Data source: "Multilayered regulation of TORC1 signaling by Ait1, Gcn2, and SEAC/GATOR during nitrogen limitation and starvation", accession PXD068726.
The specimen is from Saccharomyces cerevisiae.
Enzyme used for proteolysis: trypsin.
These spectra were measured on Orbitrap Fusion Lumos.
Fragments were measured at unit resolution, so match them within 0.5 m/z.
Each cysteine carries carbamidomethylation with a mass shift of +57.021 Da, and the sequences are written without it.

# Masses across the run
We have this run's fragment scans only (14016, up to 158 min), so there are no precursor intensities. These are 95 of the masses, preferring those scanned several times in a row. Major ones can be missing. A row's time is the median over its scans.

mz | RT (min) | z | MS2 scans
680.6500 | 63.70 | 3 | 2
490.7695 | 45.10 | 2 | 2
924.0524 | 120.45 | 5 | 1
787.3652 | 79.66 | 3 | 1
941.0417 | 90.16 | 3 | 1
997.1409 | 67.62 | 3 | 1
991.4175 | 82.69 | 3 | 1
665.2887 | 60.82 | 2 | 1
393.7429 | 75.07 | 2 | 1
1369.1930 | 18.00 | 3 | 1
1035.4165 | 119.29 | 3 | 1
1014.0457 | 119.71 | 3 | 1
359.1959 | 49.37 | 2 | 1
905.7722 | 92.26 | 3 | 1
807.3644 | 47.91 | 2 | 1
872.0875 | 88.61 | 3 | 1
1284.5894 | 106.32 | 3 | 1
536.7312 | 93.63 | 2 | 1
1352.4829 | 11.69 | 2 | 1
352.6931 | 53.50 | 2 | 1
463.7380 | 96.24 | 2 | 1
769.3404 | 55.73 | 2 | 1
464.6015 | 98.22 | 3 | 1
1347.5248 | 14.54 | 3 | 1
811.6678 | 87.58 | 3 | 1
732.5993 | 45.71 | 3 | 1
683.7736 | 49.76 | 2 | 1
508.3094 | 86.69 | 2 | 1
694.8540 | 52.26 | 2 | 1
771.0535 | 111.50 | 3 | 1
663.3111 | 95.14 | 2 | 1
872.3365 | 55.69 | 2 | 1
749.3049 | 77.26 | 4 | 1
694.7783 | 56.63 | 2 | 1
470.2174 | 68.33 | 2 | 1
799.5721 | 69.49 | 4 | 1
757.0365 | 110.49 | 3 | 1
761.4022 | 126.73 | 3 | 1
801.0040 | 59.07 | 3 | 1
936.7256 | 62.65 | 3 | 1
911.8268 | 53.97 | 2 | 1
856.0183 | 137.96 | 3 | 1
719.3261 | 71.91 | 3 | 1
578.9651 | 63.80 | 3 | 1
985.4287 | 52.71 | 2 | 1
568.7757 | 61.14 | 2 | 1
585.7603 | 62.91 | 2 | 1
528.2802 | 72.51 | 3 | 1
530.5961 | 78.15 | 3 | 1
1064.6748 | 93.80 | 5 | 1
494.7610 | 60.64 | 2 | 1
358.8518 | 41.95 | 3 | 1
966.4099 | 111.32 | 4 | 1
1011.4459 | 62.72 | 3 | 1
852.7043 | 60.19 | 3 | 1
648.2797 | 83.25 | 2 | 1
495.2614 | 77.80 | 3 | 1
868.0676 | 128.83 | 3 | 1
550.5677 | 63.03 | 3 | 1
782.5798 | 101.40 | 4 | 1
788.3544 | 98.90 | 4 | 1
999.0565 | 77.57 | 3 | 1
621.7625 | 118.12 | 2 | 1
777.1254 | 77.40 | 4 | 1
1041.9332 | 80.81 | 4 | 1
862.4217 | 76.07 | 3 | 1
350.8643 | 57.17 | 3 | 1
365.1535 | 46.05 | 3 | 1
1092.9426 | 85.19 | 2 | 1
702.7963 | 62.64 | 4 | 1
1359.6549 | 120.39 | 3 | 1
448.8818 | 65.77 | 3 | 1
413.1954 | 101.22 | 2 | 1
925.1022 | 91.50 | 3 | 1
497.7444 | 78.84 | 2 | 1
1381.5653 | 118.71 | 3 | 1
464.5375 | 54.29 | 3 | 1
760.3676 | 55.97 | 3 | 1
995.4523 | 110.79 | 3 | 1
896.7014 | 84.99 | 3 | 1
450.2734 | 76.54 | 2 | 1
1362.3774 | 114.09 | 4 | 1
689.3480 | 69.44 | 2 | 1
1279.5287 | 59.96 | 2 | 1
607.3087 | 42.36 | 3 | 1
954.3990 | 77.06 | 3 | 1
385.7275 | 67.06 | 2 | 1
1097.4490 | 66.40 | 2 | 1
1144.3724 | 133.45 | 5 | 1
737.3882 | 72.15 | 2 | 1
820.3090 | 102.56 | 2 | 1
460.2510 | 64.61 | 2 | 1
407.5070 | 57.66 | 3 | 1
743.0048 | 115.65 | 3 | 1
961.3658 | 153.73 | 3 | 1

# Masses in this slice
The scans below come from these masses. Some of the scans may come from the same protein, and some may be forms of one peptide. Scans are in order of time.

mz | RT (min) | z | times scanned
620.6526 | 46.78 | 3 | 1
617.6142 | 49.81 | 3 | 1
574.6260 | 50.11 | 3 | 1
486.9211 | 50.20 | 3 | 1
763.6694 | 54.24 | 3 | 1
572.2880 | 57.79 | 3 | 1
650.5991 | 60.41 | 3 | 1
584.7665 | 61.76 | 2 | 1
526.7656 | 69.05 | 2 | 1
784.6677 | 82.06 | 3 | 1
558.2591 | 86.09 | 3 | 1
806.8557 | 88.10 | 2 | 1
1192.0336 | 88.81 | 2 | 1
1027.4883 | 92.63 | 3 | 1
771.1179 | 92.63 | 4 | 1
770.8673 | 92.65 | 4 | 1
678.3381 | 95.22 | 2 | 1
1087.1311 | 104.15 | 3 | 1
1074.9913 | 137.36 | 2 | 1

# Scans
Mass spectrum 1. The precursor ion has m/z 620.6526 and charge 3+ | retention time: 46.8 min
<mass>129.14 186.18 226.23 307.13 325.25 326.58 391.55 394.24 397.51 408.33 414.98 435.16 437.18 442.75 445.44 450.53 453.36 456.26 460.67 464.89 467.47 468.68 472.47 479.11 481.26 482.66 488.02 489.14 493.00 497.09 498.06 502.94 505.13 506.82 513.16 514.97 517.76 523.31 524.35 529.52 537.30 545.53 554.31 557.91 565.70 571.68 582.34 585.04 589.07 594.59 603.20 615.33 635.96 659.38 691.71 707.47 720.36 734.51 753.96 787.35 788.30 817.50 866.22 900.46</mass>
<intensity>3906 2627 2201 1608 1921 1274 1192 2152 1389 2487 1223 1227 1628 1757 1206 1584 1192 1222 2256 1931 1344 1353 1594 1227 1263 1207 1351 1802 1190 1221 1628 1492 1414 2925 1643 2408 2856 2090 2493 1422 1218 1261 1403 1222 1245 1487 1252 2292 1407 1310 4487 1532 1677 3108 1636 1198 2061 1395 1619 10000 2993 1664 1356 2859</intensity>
Peptide: KPVT[+79.9663]PNDKIPEREEK
Confidence: confident
Source protein: Regulatory protein SIR4 (SIR4, P11978)
Peaks accounted for: [(129.14, "y1-H2O"), (226.23, "b2"), (325.25, "b3"), (514.97, "y8++"), (537.30, "b9++ or b10-H3PO4++"), (603.20, "b5"), (787.35, "y6"), (788.30, "y6 13C"), (900.46, "y7")]

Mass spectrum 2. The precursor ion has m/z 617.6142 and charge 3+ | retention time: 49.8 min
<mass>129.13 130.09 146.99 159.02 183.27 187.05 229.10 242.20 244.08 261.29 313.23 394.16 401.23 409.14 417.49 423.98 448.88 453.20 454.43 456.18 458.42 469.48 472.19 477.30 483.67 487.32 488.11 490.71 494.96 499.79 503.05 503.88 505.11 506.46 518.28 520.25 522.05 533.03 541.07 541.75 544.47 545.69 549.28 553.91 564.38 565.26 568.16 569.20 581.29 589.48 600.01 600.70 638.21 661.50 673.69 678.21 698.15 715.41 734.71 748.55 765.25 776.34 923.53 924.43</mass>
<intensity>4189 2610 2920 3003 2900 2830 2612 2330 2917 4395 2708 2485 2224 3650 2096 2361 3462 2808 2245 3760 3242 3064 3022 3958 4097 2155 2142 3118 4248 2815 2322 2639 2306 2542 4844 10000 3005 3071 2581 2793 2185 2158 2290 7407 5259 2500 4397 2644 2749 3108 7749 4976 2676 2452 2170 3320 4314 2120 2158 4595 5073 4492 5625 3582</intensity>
Peptide: GDLNANSNAASASNSTDNK
Confidence: probable
Source protein: Casein kinase I homolog HRR25 (HRR25, P29295)
Peaks accounted for: [(261.29, "y2"), (453.20, "b5-H2O or y9-H2O++"), (477.30, "y4"), (564.38, "y5"), (565.26, "y5 13C"), (923.53, "y9"), (924.43, "y9 13C")]

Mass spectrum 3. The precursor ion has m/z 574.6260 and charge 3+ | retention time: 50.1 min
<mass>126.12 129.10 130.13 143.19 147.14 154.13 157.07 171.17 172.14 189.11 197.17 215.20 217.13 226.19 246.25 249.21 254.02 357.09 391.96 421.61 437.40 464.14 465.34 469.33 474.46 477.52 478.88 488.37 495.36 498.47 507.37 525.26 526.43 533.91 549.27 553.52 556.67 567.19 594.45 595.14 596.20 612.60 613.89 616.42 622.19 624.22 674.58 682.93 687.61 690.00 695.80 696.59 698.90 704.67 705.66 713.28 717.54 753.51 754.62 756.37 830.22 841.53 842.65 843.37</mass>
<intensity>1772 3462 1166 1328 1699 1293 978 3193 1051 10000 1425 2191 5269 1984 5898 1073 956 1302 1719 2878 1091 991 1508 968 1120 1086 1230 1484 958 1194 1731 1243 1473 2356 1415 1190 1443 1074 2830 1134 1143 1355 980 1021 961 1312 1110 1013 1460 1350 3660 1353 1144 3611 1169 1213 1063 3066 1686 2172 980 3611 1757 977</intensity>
Peptide: SEANSS[+79.9663]PKPQKLEVK
Confidence: likely
Close rivals: SEANS[+79.9663]SPKPQKLEVK, unlikely
Positional isomers that this scan does not fully resolve.
Source protein: Protein SKG3 (SKG3, Q06315)
Peaks accounted for (best match): [(129.10, "y1-H2O"), (147.14, "y1"), (189.11, "a2"), (217.13, "b2"), (246.25, "y2"), (488.37, "y4"), (533.91, "y9++"), (616.42, "y5"), (674.58, "b12++"), (690.00, "b13-H3PO4++"), (704.67, "y13-H3PO4++"), (753.51, "y13++"), (841.53, "y7"), (842.65, "y7 13C")]

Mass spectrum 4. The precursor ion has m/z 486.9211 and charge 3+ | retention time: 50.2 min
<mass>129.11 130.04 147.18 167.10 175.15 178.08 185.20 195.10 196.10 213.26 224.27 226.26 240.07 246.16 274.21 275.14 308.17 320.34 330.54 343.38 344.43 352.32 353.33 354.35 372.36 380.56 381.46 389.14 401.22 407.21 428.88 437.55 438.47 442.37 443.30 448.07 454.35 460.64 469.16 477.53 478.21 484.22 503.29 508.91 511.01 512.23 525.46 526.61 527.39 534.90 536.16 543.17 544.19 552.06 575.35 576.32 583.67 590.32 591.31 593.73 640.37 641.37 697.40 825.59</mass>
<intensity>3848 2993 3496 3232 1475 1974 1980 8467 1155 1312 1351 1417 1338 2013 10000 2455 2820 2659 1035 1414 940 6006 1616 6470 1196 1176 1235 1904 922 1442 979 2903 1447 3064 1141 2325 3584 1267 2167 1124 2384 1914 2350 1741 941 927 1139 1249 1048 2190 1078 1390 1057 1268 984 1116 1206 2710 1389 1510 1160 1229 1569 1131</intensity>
Peptide: no peptide assigned

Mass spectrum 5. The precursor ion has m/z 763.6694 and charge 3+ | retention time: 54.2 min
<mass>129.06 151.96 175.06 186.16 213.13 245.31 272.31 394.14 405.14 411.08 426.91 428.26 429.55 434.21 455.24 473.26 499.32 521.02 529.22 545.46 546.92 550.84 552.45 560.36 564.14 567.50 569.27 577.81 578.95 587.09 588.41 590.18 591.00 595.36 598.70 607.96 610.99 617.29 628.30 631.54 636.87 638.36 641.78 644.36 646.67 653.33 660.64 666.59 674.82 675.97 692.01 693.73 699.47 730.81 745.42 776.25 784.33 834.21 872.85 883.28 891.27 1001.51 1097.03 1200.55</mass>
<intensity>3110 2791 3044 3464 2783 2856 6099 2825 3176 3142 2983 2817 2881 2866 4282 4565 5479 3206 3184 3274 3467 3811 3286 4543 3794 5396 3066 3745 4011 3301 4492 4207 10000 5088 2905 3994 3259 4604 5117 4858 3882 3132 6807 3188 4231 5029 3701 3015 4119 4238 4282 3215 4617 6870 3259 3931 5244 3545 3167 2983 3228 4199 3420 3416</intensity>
Peptide: AGGNQPHNNTEGTQSS[+79.9663]ENLPR selected as M+1
Confidence: possible
Close rivals: AGGNQPHNNTEGTQS[+79.9663]SENLPR selected as M+1, possible; AGGNQPHNNTEGT[+79.9663]QSSENLPR selected as M+1, unlikely
Positional isomers that this scan does not fully resolve.
Source protein: Protein BOP3 (BOP3, P53958)
Peaks accounted for (best match): [(129.06, "b2"), (175.06, "y1"), (186.16, "b3"), (272.31, "y2"), (428.26, "b5"), (499.32, "y4"), (628.30, "y5"), (730.81, "precursor-H3PO4+++"), (776.25, "b8"), (784.33, "y7-H3PO4")]

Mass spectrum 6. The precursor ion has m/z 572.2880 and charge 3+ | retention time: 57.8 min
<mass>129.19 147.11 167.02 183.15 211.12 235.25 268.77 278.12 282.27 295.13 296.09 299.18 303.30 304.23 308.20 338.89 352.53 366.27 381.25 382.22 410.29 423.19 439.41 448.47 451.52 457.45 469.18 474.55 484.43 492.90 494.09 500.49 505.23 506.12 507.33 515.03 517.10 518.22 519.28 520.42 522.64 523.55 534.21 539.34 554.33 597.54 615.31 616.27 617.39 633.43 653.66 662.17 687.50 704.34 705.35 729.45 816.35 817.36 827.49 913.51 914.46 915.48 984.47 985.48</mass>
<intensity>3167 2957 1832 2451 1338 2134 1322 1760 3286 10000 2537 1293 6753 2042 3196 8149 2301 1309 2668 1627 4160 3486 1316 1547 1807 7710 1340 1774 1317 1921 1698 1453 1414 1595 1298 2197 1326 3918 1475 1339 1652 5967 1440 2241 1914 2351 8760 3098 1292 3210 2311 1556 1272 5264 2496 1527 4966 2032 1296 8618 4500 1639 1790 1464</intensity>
Peptide: S[+79.9663]PQKPIAPSNPHSFK
Confidence: confident
Source protein: Osmolarity two-component system protein SSK1 (SSK1, Q07084)
Peaks accounted for: [(129.19, "y1-H2O"), (147.11, "y1"), (167.02, "b2-H3PO4"), (295.13, "b3-H3PO4"), (308.20, "y5++"), (366.27, "b6++"), (381.25, "y3"), (423.19, "b4-H3PO4"), (457.45, "y8++"), (492.90, "y9++"), (518.22, "y4"), (519.28, "y4 13C"), (523.55, "b14+++"), (615.31, "y5"), (616.27, "y5 13C"), (633.43, "b6-H3PO4"), (662.17, "y12++ or b13-H3PO4++"), (729.45, "y6"), (816.35, "y7"), (817.36, "y7 13C"), (913.51, "y8"), (914.46, "y8 13C"), (984.47, "y9")]

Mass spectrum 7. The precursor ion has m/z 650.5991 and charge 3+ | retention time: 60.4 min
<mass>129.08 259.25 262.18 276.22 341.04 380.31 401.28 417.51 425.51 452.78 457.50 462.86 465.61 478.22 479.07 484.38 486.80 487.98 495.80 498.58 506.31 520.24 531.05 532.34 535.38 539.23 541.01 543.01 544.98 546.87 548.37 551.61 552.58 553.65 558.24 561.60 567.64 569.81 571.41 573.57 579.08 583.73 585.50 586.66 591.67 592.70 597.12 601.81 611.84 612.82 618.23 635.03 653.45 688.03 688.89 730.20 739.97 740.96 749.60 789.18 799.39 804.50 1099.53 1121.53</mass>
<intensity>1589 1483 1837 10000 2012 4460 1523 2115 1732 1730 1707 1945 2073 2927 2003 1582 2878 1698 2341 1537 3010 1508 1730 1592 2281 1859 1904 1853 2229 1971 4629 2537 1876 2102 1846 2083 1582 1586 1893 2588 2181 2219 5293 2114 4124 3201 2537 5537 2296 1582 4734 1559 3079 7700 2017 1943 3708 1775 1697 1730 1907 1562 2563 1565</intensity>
Peptide: not identified

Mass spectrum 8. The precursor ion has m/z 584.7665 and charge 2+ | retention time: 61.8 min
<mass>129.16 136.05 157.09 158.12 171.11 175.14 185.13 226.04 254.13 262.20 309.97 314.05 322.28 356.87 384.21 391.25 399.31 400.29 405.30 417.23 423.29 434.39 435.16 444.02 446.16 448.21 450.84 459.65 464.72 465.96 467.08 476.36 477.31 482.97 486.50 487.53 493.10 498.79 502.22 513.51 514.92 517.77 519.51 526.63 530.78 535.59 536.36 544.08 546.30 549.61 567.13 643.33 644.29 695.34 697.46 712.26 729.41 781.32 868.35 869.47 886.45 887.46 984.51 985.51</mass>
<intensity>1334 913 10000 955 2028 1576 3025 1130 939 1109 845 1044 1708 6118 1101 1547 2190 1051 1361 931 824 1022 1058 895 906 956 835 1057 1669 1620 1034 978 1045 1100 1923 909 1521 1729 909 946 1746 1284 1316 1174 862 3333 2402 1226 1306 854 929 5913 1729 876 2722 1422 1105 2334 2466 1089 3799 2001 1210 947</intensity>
Peptide: AISSS[+79.9663]PFHSR
Confidence: probable
Source protein: Maintenance of telomere capping protein 5 (MTC5, Q03897)
Peaks accounted for: [(157.09, "a2"), (175.14, "y1"), (185.13, "b2"), (254.13, "b3-H2O"), (262.20, "y2"), (322.28, "y5++"), (356.87, "y6-H3PO4++"), (399.31, "y3"), (535.59, "precursor-H3PO4++"), (546.30, "y4"), (643.33, "y5"), (644.29, "y5 13C"), (712.26, "y6-H3PO4"), (886.45, "y8-H3PO4"), (887.46, "y8-H3PO4 13C"), (984.51, "y8"), (985.51, "y8 13C")]

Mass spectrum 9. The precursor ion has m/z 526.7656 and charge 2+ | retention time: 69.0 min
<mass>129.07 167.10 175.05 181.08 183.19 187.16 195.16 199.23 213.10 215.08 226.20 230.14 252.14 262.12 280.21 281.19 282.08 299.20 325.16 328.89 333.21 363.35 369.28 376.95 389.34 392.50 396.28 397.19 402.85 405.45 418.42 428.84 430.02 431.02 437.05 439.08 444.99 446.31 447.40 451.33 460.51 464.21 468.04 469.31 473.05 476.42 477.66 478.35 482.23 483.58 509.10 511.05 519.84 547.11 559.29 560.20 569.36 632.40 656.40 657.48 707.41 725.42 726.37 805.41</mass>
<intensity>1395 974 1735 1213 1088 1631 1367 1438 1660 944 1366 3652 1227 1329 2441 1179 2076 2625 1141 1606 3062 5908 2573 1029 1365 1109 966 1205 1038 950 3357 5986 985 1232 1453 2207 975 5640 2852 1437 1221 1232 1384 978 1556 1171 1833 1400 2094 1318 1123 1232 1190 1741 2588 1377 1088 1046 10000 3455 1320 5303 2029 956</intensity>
Peptide: TQS[+79.9663]PILASR
Confidence: confident
Source protein: Protein HOS4 (HOS4, P40480)
Peaks accounted for: [(175.05, "y1"), (213.10, "b2-NH3"), (230.14, "b2"), (262.12, "y2"), (280.21, "y5++"), (299.20, "b3-H3PO4"), (328.89, "y6++"), (333.21, "y3"), (363.35, "y7-H3PO4++"), (396.28, "b4-H3PO4"), (397.19, "b3"), (446.31, "y4"), (476.42, "y8++"), (559.29, "y5"), (656.40, "y6"), (657.48, "y6 13C"), (725.42, "y7-H3PO4"), (726.37, "y7-H3PO4 13C"), (805.41, "y7-H2O")]

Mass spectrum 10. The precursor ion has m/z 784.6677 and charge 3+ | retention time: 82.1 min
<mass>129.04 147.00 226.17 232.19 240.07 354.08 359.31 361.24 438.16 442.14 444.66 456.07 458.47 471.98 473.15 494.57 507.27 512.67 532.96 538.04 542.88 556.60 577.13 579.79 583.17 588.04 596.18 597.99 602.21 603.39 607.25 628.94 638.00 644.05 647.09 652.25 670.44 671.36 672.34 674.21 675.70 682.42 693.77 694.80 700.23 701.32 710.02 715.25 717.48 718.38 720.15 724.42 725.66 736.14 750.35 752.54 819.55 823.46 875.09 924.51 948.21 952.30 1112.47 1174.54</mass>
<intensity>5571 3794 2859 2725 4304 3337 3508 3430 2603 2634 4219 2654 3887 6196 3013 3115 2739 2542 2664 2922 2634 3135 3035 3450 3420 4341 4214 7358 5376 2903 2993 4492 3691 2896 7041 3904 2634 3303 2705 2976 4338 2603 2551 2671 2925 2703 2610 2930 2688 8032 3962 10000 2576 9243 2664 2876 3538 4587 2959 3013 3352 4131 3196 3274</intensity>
Peptide: VPSHEEAS[+79.9663]PEEQEVFSEEGR
Confidence: probable
Close rivals: VPS[+79.9663]HEEASPEEQEVFSEEGR, unlikely
Positional isomers that this scan does not fully resolve.
Source protein: SMY2 homolog 2 (SYH1, Q02875)
Peaks accounted for (best match): [(232.19, "y2"), (361.24, "y3"), (577.13, "y5"), (588.04, "b11-H3PO4++"), (718.38, "y12++"), (724.42, "y6"), (750.35, "b7"), (823.46, "y7"), (952.30, "y8")]

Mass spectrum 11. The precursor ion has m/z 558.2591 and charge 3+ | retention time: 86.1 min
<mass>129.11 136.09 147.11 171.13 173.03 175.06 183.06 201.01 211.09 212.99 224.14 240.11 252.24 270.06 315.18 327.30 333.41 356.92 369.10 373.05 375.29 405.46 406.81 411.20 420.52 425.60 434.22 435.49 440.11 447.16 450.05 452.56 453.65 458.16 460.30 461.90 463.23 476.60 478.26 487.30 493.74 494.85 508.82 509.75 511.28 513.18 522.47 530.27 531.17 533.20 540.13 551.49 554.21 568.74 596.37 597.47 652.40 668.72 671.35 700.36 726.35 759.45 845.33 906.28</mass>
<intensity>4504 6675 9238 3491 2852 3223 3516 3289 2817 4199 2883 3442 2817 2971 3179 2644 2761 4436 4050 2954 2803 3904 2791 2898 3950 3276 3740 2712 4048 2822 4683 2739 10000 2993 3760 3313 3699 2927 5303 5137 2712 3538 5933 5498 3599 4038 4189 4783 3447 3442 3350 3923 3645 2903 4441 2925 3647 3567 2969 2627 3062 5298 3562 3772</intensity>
Peptide: SSTVT[+79.9663]PNFYGNHLR
Confidence: possible
Close rivals: SST[+79.9663]VTPNFYGNHLR, unlikely; SS[+79.9663]TVTPNFYGNHLR, unlikely; S[+79.9663]STVTPNFYGNHLR, unlikely
Positional isomers that this scan does not fully resolve.
Source protein: Maintenance of telomere capping protein 5 (MTC5, Q03897)
Peaks accounted for (best match): [(136.09, "Y immonium"), (147.11, "a2"), (175.06, "y1 or b2"), (375.29, "b4"), (453.65, "y7++"), (458.16, "b5-H3PO4 or b8++"), (596.37, "y5"), (759.45, "y6")]

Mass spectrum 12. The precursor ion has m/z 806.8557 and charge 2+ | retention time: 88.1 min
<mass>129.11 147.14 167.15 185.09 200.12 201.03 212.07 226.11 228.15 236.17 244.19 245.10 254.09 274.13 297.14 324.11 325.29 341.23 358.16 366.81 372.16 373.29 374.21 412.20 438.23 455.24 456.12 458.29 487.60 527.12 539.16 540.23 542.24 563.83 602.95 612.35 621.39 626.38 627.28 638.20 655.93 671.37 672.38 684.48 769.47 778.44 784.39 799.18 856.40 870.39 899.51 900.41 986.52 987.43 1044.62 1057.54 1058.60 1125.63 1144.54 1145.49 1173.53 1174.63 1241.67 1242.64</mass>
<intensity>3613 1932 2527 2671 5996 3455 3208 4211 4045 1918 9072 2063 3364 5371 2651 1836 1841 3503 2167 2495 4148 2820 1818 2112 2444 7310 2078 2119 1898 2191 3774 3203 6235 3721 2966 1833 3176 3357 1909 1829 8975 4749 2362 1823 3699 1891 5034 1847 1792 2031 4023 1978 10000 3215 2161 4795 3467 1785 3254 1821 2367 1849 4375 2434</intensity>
Peptide: FGS[+79.9663]PSASDIESPNPK
Confidence: confident
Source protein: Regulator of V-ATPase in vacuolar membrane protein 1 (RAV1, P47104)
Peaks accounted for: [(129.11, "y1-H2O"), (147.14, "y1"), (226.11, "y2-H2O"), (244.19, "y2"), (274.13, "b3-H3PO4"), (358.16, "y3"), (372.16, "b3"), (438.23, "y4-NH3"), (455.24, "y4"), (456.12, "y4 13C"), (458.29, "b5-H3PO4"), (542.24, "y5"), (612.35, "y12-H2O++"), (621.39, "y12++"), (627.28, "b6"), (655.93, "y13-H3PO4++"), (671.37, "y6"), (672.38, "y6 13C"), (684.48, "y14-H3PO4++"), (784.39, "y7"), (899.51, "y8"), (900.41, "y8 13C"), (986.52, "y9"), (987.43, "y9 13C"), (1057.54, "y10"), (1058.60, "y10 13C"), (1144.54, "y11"), (1145.49, "y11 13C"), (1241.67, "y12"), (1242.64, "y12 13C")]

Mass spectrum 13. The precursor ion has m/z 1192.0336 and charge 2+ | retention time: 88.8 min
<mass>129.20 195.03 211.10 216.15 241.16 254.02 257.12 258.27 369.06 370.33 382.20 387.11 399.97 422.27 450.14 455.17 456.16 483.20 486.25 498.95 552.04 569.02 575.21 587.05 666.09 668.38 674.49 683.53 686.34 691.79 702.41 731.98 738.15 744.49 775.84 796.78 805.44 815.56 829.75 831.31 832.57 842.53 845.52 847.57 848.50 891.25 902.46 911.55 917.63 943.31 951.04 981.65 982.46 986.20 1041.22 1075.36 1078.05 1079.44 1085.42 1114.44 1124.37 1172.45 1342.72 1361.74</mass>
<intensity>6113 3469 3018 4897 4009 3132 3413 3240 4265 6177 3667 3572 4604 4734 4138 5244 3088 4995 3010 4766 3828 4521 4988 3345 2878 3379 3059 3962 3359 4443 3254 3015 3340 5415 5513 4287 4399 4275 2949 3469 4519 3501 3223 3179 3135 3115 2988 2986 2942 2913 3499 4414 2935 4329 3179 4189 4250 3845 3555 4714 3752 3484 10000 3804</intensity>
Peptide: NTNGISLDQPNDNASSSAVS[+79.9663]PSK
Confidence: probable
Close rivals: NTNGISLDQPNDNASSSAVSPS[+79.9663]K, unlikely
Positional isomers that this scan does not fully resolve.
Source protein: Protein DOA1 (DOA1, P36037)
Peaks accounted for (best match): [(129.20, "y1-H2O"), (216.15, "b2"), (387.11, "b4"), (668.38, "y6"), (744.49, "y8-H3PO4"), (815.56, "b8"), (842.53, "y8 or y16++"), (902.46, "y10-H3PO4"), (911.55, "y9-H2O"), (943.31, "b9"), (1114.44, "y11"), (1342.72, "y14-H3PO4")]

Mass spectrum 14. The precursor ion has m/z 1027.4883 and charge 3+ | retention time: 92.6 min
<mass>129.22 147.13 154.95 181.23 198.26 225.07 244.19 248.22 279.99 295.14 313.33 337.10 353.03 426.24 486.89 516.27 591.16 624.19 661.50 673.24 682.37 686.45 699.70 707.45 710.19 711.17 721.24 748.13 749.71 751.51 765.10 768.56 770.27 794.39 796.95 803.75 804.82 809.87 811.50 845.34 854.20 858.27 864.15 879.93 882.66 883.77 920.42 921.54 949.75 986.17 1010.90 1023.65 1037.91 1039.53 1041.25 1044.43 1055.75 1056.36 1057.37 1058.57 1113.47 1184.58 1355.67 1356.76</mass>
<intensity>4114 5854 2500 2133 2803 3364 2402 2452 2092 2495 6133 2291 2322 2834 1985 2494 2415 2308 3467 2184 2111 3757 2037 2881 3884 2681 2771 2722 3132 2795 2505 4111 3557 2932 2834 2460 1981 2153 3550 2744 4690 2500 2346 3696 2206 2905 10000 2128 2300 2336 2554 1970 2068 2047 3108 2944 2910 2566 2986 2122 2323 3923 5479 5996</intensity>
Peptide: HSQEQNSSSAKPSQIPTVSS[+79.9663]PLGFEETK
Confidence: possible
Close rivals: HSQEQNSSSAKPSQIPTVS[+79.9663]SPLGFEETK, unlikely; HSQEQNSSSAKPSQIPT[+79.9663]VSSPLGFEETK, unlikely; HSQEQNSSSAKPS[+79.9663]QIPTVSSPLGFEETK, unlikely
Positional isomers that this scan does not fully resolve.
Source protein: Regulatory protein SIR4 (SIR4, P11978)
Peaks accounted for (best match): [(129.22, "y1-H2O"), (147.13, "y1"), (225.07, "b2"), (248.22, "y2"), (353.03, "b3"), (699.70, "y19+++"), (710.19, "y6"), (721.24, "b20+++"), (794.39, "b7-NH3"), (811.50, "b7"), (854.20, "b16++"), (920.42, "y8"), (921.54, "y8 13C"), (1039.53, "y19-H2O++ or b10-NH3"), (1056.36, "b10"), (1184.58, "b11")]

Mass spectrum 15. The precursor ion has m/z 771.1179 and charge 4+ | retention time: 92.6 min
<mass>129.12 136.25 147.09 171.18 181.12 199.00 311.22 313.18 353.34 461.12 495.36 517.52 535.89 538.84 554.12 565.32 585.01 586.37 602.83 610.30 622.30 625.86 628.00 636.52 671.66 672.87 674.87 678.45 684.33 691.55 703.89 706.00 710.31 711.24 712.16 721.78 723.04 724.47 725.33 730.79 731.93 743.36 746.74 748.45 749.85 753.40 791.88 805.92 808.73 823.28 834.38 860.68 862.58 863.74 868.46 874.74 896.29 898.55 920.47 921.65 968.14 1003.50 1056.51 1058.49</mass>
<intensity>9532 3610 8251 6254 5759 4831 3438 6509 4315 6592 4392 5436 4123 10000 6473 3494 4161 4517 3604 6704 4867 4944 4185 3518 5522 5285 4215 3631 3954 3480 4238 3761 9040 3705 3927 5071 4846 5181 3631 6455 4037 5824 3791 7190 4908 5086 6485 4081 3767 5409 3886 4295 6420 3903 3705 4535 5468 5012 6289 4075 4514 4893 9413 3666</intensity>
Peptide: HSQEQNSSSAKPSQIPTVSS[+79.9663]PLGFEETK selected as M+1
Confidence: possible
Close rivals: HSQEQNSSSAKPSQIPTVS[+79.9663]SPLGFEETK selected as M+1, unlikely
Positional isomers that this scan does not fully resolve.
Source protein: Regulatory protein SIR4 (SIR4, P11978), if the peptide is right
Peaks accounted for (best match): [(129.12, "y1-H2O"), (147.09, "y1"), (610.30, "b5"), (710.31, "y6"), (711.24, "y6 13C"), (746.74, "precursor-H3PO4++++"), (823.28, "y7"), (920.47, "y8"), (921.65, "y8 13C"), (1056.51, "b10")]

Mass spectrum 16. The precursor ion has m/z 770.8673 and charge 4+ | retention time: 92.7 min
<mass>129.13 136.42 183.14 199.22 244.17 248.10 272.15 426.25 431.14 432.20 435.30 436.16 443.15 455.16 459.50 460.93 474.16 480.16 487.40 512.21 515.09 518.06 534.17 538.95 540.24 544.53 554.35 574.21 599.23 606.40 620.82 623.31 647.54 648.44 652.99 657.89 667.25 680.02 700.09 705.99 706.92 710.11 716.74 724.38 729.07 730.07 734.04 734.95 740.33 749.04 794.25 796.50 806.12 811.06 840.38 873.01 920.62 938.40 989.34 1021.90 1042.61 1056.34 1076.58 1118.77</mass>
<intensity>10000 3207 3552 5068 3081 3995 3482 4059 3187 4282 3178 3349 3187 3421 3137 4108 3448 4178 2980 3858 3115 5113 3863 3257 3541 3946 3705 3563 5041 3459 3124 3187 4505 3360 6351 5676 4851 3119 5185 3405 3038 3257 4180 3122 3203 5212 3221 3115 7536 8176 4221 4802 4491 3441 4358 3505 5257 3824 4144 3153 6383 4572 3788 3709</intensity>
Peptide: HSQEQNSSSAKPSQIPTVSS[+79.9663]PLGFEETK
Confidence: likely
Close rivals: HSQEQNSSSAKPSQIPTVS[+79.9663]SPLGFEETK, unlikely
Positional isomers that this scan does not fully resolve.
Source protein: Regulatory protein SIR4 (SIR4, P11978), if the peptide is right
Peaks accounted for (best match): [(248.10, "y2"), (710.11, "y6"), (724.38, "b6"), (749.04, "b14++"), (1056.34, "b10")]

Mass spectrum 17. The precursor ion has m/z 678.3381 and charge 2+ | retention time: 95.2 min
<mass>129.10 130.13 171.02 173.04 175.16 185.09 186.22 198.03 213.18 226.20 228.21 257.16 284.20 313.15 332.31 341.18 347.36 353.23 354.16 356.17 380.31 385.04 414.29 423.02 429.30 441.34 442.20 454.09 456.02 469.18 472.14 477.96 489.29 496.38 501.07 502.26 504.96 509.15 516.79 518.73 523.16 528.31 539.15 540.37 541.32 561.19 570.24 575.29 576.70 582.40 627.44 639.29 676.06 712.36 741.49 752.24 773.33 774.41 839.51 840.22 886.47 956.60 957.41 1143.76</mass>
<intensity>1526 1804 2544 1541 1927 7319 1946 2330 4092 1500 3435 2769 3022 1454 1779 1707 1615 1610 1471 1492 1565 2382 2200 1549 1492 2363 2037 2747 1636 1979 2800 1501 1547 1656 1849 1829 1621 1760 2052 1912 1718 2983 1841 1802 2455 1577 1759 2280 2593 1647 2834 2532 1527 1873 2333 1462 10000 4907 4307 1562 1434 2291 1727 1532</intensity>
Peptide: STINTSLSS[+79.9663]PLR
Confidence: possible
Close rivals: STINTSLS[+79.9663]SPLR, unlikely
Positional isomers that this scan does not fully resolve.
Source protein: Protein SKG3 (SKG3, Q06315)
Peaks accounted for (best match): [(171.02, "b2-H2O"), (175.16, "y1"), (284.20, "b3-H2O"), (385.04, "y3"), (454.09, "y4-H3PO4"), (489.29, "a5"), (541.32, "y5-H3PO4"), (639.29, "y5"), (752.24, "y6"), (839.51, "y7")]

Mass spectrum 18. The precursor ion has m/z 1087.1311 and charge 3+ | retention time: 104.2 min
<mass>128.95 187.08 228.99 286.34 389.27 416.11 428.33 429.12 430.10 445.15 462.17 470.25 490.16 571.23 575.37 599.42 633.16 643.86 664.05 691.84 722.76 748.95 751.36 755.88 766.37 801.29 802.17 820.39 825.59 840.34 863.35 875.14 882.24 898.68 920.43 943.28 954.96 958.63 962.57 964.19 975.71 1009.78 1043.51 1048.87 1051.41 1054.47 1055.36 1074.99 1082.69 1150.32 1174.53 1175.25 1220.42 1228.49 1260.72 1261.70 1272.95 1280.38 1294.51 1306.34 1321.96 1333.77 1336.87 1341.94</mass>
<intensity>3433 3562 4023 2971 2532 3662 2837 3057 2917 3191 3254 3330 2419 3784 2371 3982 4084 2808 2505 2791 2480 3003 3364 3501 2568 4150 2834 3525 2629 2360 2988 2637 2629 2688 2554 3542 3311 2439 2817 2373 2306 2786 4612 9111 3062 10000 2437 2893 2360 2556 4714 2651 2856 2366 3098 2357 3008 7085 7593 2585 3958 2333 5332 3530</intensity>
Peptide: RIEAFS[+79.9663]DEEDFNETDNDRADSFINNSK selected as M+1
Confidence: probable
Source protein: Topoisomerase 1-associated factor 2 (TOF2, Q02208)
Peaks accounted for: [(128.95, "a1 or y1-H2O"), (462.17, "y4"), (470.25, "b4"), (575.37, "y5"), (766.37, "b6-H2O"), (863.35, "y15++"), (882.24, "b14++ or b7-NH3"), (920.43, "y16++"), (1051.41, "y18++"), (1054.47, "precursor-H3PO4+++"), (1174.53, "b10-H3PO4"), (1220.42, "b21-H3PO4++"), (1321.96, "y22++"), (1333.77, "b22-H2O++")]

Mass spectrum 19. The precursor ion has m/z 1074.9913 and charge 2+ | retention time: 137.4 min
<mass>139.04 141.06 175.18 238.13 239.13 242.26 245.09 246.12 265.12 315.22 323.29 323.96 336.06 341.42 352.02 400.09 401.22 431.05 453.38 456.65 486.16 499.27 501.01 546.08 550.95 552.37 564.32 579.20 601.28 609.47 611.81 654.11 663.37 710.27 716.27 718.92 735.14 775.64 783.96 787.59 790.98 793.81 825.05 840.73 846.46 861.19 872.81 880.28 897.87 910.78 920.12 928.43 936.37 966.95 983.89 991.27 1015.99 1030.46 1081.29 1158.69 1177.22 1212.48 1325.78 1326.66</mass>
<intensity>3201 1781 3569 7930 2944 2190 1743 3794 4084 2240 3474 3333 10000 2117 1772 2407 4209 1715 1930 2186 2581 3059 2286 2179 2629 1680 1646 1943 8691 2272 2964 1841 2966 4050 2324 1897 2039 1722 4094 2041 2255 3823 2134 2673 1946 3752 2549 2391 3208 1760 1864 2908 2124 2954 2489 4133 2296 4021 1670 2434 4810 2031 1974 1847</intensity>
Peptide: S[+79.9663]PAISSAELFEGYDSLPER selected as M+1
Confidence: confident
Source protein: Protein SKG3 (SKG3, Q06315)
Peaks accounted for: [(175.18, "y1"), (238.13, "b3-H3PO4"), (265.12, "b2"), (336.06, "b3"), (401.22, "y3"), (431.05, "b4-H2O"), (601.28, "y5"), (663.37, "y11++"), (716.27, "y6"), (936.37, "y8 or b9"), (991.27, "y18++"), (1212.48, "y10 or b11"), (1325.78, "y11"), (1326.66, "y11 13C")]

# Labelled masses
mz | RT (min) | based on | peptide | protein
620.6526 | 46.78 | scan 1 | KPVT[+79.9663]PNDKIPEREEK | SIR4
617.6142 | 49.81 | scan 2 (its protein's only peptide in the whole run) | GDLNANSNAASASNSTDNK | HRR25 (rests on one peptide)
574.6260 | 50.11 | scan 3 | SEANSS[+79.9663]PKPQKLEVK (site uncertain) | SKG3
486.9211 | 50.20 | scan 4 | unlabelled | -
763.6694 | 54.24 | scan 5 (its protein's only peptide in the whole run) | AGGNQPHNNTEGTQSS[+79.9663]ENLPR selected as M+1 (site uncertain) | BOP3 (rests on one peptide)
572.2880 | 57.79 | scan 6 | S[+79.9663]PQKPIAPSNPHSFK | SSK1
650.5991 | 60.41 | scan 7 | unlabelled | -
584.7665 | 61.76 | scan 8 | AISSS[+79.9663]PFHSR | MTC5
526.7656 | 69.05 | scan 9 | TQS[+79.9663]PILASR | HOS4
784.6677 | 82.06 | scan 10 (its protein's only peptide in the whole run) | VPSHEEAS[+79.9663]PEEQEVFSEEGR (site uncertain) | SYH1 (rests on one peptide)
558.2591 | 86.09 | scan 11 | SSTVT[+79.9663]PNFYGNHLR (site uncertain) | MTC5
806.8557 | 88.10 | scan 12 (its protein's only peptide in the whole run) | FGS[+79.9663]PSASDIESPNPK | RAV1 (rests on one peptide)
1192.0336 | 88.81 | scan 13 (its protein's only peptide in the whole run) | NTNGISLDQPNDNASSSAVS[+79.9663]PSK (site uncertain) | DOA1 (rests on one peptide)
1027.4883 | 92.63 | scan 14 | HSQEQNSSSAKPSQIPTVSS[+79.9663]PLGFEETK (site uncertain) | SIR4
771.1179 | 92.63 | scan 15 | HSQEQNSSSAKPSQIPTVSS[+79.9663]PLGFEETK selected as M+1 (only a guess) | SIR4, if the peptide is right
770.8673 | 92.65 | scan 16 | HSQEQNSSSAKPSQIPTVSS[+79.9663]PLGFEETK (uncertain) | SIR4, if the peptide is right
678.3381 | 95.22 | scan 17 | STINTSLSS[+79.9663]PLR (site uncertain) | SKG3
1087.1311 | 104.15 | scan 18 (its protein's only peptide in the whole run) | RIEAFS[+79.9663]DEEDFNETDNDRADSFINNSK selected as M+1 | TOF2 (rests on one peptide)
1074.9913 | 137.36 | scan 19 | S[+79.9663]PAISSAELFEGYDSLPER selected as M+1 | SKG3

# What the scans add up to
- Scans 1 and 14: 2 peptides of Regulatory protein SIR4 (SIR4, P11978). These scans cover residues 19-33 and 913-940 of its 1358 residues. Scans 15 and 16 may belong here too.
- Scans 3, 17 and 19: 3 peptides of Protein SKG3 (SKG3, Q06315). These scans cover residues 466-484, 628-642 and 676-687 of its 1026 residues.
- Scans 8 and 11: 2 peptides of Maintenance of telomere capping protein 5 (MTC5, Q03897). These scans cover residues 927-940 and 984-993 of its 1148 residues.